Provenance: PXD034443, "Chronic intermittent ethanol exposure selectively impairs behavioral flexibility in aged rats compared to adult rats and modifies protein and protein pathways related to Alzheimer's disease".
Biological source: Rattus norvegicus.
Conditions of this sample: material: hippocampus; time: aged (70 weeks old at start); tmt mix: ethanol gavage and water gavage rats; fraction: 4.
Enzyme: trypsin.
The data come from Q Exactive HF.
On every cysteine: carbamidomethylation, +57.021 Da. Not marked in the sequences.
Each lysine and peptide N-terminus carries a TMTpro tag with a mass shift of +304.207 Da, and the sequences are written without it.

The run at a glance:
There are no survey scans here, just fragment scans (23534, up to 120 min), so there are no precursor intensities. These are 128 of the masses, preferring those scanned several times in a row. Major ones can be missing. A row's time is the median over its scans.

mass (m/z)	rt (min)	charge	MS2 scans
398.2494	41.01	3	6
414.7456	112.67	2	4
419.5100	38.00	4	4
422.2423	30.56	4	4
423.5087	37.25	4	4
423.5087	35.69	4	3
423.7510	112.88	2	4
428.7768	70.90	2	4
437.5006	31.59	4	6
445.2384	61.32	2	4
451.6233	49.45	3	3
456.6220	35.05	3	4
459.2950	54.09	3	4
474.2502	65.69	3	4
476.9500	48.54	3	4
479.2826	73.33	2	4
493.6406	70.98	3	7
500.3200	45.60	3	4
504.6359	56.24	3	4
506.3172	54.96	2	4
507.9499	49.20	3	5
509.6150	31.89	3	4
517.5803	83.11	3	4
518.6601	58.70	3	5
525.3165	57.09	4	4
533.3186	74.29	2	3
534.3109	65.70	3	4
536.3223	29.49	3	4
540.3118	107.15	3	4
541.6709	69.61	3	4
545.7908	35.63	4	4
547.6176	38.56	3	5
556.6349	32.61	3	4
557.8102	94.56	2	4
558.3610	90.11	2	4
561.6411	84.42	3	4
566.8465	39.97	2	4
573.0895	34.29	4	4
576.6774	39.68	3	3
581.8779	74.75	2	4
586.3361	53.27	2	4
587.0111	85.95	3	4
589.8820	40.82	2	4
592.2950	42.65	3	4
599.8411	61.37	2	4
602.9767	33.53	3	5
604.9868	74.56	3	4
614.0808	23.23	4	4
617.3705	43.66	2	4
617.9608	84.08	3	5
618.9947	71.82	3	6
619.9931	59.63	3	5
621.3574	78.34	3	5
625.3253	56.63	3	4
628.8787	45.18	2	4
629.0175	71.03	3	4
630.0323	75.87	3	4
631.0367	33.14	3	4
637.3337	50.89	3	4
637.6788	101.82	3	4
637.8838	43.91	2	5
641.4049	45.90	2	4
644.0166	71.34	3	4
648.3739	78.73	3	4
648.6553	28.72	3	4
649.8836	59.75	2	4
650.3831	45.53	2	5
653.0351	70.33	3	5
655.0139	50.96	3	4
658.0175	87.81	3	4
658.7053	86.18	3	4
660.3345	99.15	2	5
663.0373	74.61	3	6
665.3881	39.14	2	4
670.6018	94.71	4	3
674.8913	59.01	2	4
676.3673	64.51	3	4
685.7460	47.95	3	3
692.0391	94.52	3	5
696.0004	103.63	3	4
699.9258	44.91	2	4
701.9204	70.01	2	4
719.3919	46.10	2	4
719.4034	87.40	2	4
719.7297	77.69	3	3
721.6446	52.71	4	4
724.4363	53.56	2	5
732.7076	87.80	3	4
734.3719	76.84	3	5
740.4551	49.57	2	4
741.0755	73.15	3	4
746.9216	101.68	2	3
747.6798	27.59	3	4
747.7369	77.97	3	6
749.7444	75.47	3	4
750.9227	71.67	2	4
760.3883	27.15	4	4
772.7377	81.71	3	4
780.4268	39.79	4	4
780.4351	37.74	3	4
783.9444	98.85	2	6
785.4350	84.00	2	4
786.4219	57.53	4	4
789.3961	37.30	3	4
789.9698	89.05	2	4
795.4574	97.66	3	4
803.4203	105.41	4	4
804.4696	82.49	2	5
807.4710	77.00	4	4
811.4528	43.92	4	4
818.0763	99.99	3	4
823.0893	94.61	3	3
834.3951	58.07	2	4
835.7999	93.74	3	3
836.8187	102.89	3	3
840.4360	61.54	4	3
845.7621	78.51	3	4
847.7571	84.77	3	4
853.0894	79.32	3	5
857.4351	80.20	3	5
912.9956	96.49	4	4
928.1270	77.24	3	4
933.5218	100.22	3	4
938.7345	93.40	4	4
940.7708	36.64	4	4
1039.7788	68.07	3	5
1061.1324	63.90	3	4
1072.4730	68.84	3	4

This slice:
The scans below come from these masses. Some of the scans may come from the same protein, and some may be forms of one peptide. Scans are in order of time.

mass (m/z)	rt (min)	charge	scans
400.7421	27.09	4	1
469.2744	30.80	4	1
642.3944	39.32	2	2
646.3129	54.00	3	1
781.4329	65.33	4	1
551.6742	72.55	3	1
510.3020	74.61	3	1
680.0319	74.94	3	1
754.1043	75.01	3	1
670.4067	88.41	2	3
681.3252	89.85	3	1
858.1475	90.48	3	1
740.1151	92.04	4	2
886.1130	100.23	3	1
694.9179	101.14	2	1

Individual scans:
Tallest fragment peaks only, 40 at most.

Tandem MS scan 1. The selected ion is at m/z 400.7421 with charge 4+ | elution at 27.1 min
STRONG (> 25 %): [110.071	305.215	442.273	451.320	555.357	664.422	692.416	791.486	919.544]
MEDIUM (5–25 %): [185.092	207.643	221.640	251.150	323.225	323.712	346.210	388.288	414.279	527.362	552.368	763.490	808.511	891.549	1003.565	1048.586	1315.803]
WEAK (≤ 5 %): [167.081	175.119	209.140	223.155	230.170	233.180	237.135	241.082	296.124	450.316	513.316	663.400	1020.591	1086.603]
Call: HLHVQETK (99%)
Identified fragments:
imm H: 110.07
int(HV-28): 209.14
b1^2: 221.64
int(LH-28): 223.16
int(HV): 237.14
int(LH): 251.15
cleaved tag: 305.22
a1: 414.28
b1: 442.27
y1: 451.32
a2: 527.36
y2: 552.37
b2: 555.36
y3-18: 663.40
a3: 664.42
b3: 692.42
a4: 763.49
b4: 791.49
a5: 891.55
b5: 919.54
a6: 1020.59
b6: 1048.59

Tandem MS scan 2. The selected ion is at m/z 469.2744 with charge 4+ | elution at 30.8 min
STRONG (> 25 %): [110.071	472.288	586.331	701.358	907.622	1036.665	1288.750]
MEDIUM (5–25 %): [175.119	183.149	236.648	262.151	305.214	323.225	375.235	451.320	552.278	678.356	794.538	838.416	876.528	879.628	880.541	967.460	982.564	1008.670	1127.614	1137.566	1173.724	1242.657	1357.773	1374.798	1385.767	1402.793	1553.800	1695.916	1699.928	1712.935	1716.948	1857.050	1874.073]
Call: KGIEHDNPISR (99%)
Identified fragments:
imm H: 110.07
y1: 175.12
y4^2: 236.65
y2: 262.15
cleaved tag: 305.21
y3: 375.24
y4: 472.29
y5: 586.33
y6: 701.36
b2: 794.54
y7: 838.42
a3: 879.63
b3: 907.62
y8: 967.46
a4: 1008.67
b4: 1036.67
y10: 1137.57
b5: 1173.72
b6: 1288.75
a7: 1374.80
b7-17: 1385.77
b7: 1402.79
prec: 1874.07

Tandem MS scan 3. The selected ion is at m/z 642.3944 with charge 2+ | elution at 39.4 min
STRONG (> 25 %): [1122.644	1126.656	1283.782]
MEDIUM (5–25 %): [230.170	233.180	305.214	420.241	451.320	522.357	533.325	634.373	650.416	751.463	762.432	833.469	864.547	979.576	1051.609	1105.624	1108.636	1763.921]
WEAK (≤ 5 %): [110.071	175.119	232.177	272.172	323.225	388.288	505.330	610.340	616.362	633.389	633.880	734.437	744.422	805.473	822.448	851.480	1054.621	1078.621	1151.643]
Call: DITGAAK (70%)
Identified fragments:
cleaved tag: 305.21
b1: 420.24
y1: 451.32
a2: 505.33
y2: 522.36
b2: 533.33
b3-18: 616.36
prec-18^2: 633.39
prec-17^2: 633.88
b3: 634.37
y4: 650.42
y5-17: 734.44
b5-18: 744.42
y5: 751.46
b5: 762.43
a6: 805.47
b6: 833.47
y6: 864.55
prec: 1283.78

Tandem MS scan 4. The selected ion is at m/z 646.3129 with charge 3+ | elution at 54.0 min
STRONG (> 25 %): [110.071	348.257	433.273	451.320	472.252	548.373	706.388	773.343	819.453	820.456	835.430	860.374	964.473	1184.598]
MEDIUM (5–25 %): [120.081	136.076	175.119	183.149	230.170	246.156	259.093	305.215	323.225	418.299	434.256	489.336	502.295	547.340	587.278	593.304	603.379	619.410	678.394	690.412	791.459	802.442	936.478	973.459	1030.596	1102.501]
Call: QCLEELSGEDPEAR (99%)
Identified fragments:
y1: 175.12
y2: 246.16
int(EE): 259.09
cleaved tag: 305.22
b1: 433.27
y4: 472.25
y5: 587.28
b2: 593.30
a3: 678.39
b3: 706.39
y7: 773.34
b4: 835.43
y8: 860.37
a5: 936.48
b5: 964.47
y9: 973.46
y10: 1102.50
Probably mixed in: LANSEPIGTQAPK, 3+, precursor 645.38. Ions: y1 451.32, b2 489.34, y2 548.37, b3 603.38, y3 619.41, b4 690.41, b5 819.45

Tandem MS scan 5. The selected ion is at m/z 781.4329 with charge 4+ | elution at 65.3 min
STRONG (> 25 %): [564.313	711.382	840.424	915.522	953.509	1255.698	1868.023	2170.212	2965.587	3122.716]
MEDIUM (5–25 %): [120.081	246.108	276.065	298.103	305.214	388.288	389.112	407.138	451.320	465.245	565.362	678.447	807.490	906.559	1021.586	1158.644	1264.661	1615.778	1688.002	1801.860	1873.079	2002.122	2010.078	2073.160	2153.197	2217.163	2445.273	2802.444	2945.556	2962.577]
Call: CVFELPAENAKPHDVEINK (99%)
Identified fragments:
imm F: 120.08
cleaved tag: 305.21
y1: 451.32
b1: 465.25
b2: 564.31
y2: 565.36
y3: 678.45
b3: 711.38
y4: 807.49
b4: 840.42
y5: 906.56
int(PAENAK): 915.52
b5: 953.51
y6: 1021.59
y7: 1158.64
y8: 1255.70
y9: 1688.00
b11: 1868.02
y11: 1873.08
y12: 2002.12
y13: 2073.16
y14-17: 2153.20
y14: 2170.21
b14: 2217.16
b16: 2445.27
prec: 3122.72

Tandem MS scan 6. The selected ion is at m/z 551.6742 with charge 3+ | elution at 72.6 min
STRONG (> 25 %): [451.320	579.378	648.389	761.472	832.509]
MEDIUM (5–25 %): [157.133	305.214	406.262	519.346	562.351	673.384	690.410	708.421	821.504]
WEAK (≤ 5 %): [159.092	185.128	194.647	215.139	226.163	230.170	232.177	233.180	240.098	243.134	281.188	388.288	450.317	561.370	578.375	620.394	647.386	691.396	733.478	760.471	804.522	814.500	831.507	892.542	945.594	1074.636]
Call: TLEIALEQK (99%)
Identified fragments:
int(IA-28): 157.13
int(IA): 185.13
int(LE-28): 215.14
y1^2: 226.16
int(LE): 243.13
cleaved tag: 305.21
b1: 406.26
y1: 451.32
b2: 519.35
y2-18: 561.37
y2-17: 562.35
y2: 579.38
a3: 620.39
b3: 648.39
y3-18: 690.41
y3-17: 691.40
y3: 708.42
a4: 733.48
b4: 761.47
b5-18: 814.50
y4: 821.50
b5: 832.51
y5: 892.54
b6: 945.59
b7: 1074.64

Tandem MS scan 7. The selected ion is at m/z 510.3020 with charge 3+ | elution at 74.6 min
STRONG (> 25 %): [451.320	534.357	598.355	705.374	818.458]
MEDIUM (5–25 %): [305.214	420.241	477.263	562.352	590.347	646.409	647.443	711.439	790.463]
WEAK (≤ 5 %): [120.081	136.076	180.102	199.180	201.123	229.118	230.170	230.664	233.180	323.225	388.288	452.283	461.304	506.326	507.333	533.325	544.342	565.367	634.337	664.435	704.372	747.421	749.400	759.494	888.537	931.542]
Call: N(deam)GIDLLM(ox)K (99%)
Identified fragments:
int(ID-28): 201.12
int(ID): 229.12
cleaved tag: 305.21
b1: 420.24
y1: 451.32
b2: 477.26
y2-64: 534.36
a3: 562.35
b3: 590.35
y2: 598.36
y3-64: 647.44
b4: 705.37
y3: 711.44
a5: 790.46
b5: 818.46
b6: 931.54

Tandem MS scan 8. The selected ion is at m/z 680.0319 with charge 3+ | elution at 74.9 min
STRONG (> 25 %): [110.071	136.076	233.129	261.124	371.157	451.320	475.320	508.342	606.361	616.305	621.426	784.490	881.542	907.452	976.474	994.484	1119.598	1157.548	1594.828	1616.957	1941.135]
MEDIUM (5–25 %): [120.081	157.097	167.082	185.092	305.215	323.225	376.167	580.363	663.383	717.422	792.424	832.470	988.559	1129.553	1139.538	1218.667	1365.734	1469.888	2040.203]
Call: GIMGEDSYPYIGK (99%)
Identified fragments:
imm Y: 136.08
int(YP-28): 233.13
int(YP): 261.12
cleaved tag: 305.22
y1: 451.32
b2: 475.32
y2: 508.34
b3: 606.36
y3: 621.43
b4: 663.38
y4: 784.49
b5: 792.42
y5: 881.54
b6: 907.45
b7-18: 976.47
b7: 994.48
a8: 1129.55
b8-18: 1139.54
b8: 1157.55

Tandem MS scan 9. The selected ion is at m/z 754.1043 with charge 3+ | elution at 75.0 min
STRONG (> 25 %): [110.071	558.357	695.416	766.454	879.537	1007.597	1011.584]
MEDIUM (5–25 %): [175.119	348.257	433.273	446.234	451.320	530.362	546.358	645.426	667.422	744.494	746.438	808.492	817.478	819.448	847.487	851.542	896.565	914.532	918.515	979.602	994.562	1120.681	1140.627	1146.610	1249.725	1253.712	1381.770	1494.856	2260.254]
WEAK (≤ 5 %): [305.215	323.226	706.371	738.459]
Call: PGVHALQLEPPTVVETLR (99%)
Identified fragments:
imm H: 110.07
y1: 175.12
cleaved tag: 305.22
a3: 530.36
b3: 558.36
a4: 667.42
b4: 695.42
a5: 738.46
b5: 766.45
y7: 817.48
a6: 851.54
b6: 879.54
y8: 914.53
a7: 979.60
y9-17: 994.56
b7: 1007.60
y9: 1011.58
b8: 1120.68
y10: 1140.63
b9: 1249.73
y11: 1253.71
y12: 1381.77
y13: 1494.86

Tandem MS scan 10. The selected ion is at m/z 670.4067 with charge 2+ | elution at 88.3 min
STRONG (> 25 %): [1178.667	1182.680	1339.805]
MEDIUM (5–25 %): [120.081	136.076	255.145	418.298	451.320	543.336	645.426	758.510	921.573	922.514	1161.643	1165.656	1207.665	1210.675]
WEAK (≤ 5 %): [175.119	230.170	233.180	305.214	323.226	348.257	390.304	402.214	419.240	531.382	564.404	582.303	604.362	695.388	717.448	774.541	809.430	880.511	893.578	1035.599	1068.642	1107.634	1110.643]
Call: ILNLYFPR (99%)
Identified fragments:
imm F: 120.08
imm Y: 136.08
y1: 175.12
y2-17: 255.15
cleaved tag: 305.21
a1: 390.30
y3-17: 402.21
b1: 418.30
y3: 419.24
b2: 531.38
y4: 582.30
b3: 645.43
y5: 695.39
b4: 758.51
y6: 809.43
a5: 893.58
b5: 921.57
y7: 922.51
b6: 1068.64
prec: 1339.81

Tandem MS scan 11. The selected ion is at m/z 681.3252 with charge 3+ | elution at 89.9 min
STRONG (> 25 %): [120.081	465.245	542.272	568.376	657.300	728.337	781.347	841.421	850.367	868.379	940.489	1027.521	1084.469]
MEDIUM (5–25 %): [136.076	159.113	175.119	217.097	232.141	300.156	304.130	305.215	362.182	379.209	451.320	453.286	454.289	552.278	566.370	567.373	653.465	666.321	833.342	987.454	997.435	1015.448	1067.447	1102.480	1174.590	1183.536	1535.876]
Call: CSNDSFSVIADYFGR (99%)
Identified fragments:
imm F: 120.08
imm Y: 136.08
y1: 175.12
y2: 232.14
int(IAD): 300.16
cleaved tag: 305.22
y3-17: 362.18
y3: 379.21
b1: 465.25
y4: 542.27
b2: 552.28
y5: 657.30
b3: 666.32
y6: 728.34
b4: 781.35
y7: 841.42
b5-18: 850.37
b5: 868.38
y8: 940.49
a6: 987.45
b6-18: 997.44
b6: 1015.45
y9: 1027.52
b7-18: 1084.47
b7: 1102.48
y10: 1174.59
b8-18: 1183.54

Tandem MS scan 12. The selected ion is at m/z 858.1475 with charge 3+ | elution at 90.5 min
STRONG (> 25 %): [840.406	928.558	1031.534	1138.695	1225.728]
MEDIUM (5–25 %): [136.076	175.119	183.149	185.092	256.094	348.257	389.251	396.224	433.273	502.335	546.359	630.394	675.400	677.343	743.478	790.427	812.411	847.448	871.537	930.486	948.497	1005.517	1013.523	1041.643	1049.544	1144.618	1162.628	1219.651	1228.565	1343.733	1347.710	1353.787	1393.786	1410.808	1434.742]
Call: QLEN(deam)GTTLGQSPLGQIQLTIR (99%)
Identified fragments:
y1: 175.12
int(SP): 185.09
y3: 389.25
int(PLGQ): 396.22
b1: 433.27
y4: 502.34
b2: 546.36
y5: 630.39
b3: 675.40
y6: 743.48
b4: 790.43
b5: 847.45
y7: 871.54
y8: 928.56
b6-18: 930.49
b6: 948.50
b7-18: 1031.53
y9: 1041.64
b7: 1049.54
y10: 1138.70
b8-18: 1144.62
b8: 1162.63
b9: 1219.65
y11: 1225.73
b10: 1347.71
y12: 1353.79
y13-17: 1393.79
y13: 1410.81
b11: 1434.74

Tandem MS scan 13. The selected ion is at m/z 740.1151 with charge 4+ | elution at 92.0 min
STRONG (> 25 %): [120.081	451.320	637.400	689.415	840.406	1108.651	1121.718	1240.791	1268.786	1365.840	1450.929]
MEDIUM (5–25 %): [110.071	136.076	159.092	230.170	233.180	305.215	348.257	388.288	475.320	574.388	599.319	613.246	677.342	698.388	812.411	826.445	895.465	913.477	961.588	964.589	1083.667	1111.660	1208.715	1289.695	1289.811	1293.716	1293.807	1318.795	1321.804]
Call: FM(ox)VQSM(ox)FAPPDTSDMEAVWK (70%); or FM(ox)VQSMFAPPDTSDM(ox)EAVWK (20%)
Identified fragments, assuming the first:
imm F: 120.08
imm W: 159.09
cleaved tag: 305.22
y1: 451.32
b2: 599.32
int(PPDTSD): 613.25
y2: 637.40
y9-17^2: 677.34
b3: 698.39
b4: 826.45
b5-18: 895.47
b5: 913.48

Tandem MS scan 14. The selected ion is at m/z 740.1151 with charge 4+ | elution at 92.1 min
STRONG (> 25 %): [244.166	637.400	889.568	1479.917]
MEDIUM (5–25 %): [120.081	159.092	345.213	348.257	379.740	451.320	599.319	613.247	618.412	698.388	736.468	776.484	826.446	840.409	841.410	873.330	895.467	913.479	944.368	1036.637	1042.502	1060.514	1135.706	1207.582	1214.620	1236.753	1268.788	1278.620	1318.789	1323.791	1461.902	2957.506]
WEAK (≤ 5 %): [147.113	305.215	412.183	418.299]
Call: FM(ox)VQSM(ox)FAPPDTSDMEAVWK (99%)
Identified fragments:
imm F: 120.08
imm W: 159.09
cleaved tag: 305.22
y1: 451.32
b2: 599.32
int(PPDTSD): 613.25
y2: 637.40
b3: 698.39
y3: 736.47
b4: 826.45
b5-18: 895.47
b5: 913.48
b6-18: 1042.50
b6: 1060.51
b7: 1207.58
b8-64: 1214.62
b8: 1278.62

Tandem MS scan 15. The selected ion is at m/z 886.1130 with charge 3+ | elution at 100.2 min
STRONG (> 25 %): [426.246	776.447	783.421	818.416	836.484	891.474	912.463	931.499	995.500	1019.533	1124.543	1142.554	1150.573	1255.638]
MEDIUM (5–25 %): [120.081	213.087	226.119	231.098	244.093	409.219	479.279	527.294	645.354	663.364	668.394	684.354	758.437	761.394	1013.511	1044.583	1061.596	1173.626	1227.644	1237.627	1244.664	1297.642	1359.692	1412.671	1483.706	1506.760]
Call: SSPSLDQMFDAEILGFSTPPGR (99%)
Identified fragments:
imm F: 120.08
int(DQ): 244.09
y4-17: 409.22
y4: 426.25
b2: 479.28
y5: 527.29
b4-18: 645.35
b4: 663.36
b5-18: 758.44
y7: 761.39
b5: 776.45
y8: 818.42
b6: 891.47
y9: 931.50
b7: 1019.53
y10: 1044.58
y21-17^2: 1124.54
b8: 1150.57
y11: 1173.63
y12-17: 1227.64
y12: 1244.66
b9: 1297.64
y13: 1359.69
b10: 1412.67
b11: 1483.71
y14: 1506.76

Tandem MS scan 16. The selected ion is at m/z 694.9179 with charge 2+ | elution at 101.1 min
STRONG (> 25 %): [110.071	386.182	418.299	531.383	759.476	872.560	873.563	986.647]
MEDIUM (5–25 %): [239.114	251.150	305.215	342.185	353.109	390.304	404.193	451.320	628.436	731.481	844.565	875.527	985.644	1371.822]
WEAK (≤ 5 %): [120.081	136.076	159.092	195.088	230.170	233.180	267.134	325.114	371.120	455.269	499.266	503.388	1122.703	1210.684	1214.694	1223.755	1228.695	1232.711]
Call: LLPMLIHTF (99%)
Identified fragments:
imm H: 110.07
imm F: 120.08
int(HT): 239.11
int(IH): 251.15
y2: 267.13
cleaved tag: 305.22
int(LPM): 342.19
y3-18: 386.18
a1: 390.30
y3: 404.19
b1: 418.30
int(LPML): 455.27
y4-18: 499.27
a2: 503.39
b2: 531.38
b3: 628.44
a4: 731.48
b4: 759.48
a5: 844.57
b5: 872.56
b6: 985.64
b7: 1122.70
b8: 1223.76

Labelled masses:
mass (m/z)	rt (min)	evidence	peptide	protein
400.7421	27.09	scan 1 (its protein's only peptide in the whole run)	HLHVQETK	Raf1 (rests on one peptide)
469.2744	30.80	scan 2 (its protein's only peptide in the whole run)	KGIEHDNPISR	Trrap (rests on one peptide)
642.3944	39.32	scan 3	DITGAAK (uncertain)	-
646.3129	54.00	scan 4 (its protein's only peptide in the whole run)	QCLEELSGEDPEAR	Nav3 (rests on one peptide)
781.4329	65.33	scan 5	CVFELPAENAKPHDVEINK	Vapb
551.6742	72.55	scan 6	TLEIALEQK	Erc1
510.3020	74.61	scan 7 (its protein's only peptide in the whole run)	N(deam)GIDLLM(ox)K	Arpc5l (rests on one peptide)
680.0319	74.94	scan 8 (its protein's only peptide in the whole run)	GIMGEDSYPYIGK	Ctsh (rests on one peptide)
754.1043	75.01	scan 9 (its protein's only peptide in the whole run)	PGVHALQLEPPTVVETLR	Plcb3 (rests on one peptide)
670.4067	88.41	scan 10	ILNLYFPR	Mtx1
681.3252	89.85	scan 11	CSNDSFSVIADYFGR	Vps11
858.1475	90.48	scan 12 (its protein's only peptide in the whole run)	QLEN(deam)GTTLGQSPLGQIQLTIR	Esyt2 (rests on one peptide)
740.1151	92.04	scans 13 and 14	FM(ox)VQSM(ox)FAPPDTSDMEAVWK	Vapb
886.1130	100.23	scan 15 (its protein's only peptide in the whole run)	SSPSLDQMFDAEILGFSTPPGR	Sys1 (rests on one peptide)
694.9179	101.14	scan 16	LLPMLIHTF	Mtx1

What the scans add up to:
- Scans 5, 13 and 14: 2 peptides of Vesicle-associated membrane protein-associated protein B (Vapb, Q9Z269). These scans cover residues 88-107 and 121-139 of its 243 residues.
- Scans 10 and 16: 2 peptides of Metaxin-1 (Mtx1, A0A0G2JU49). These scans cover residues 258-266 and 391-398 of its 472 residues.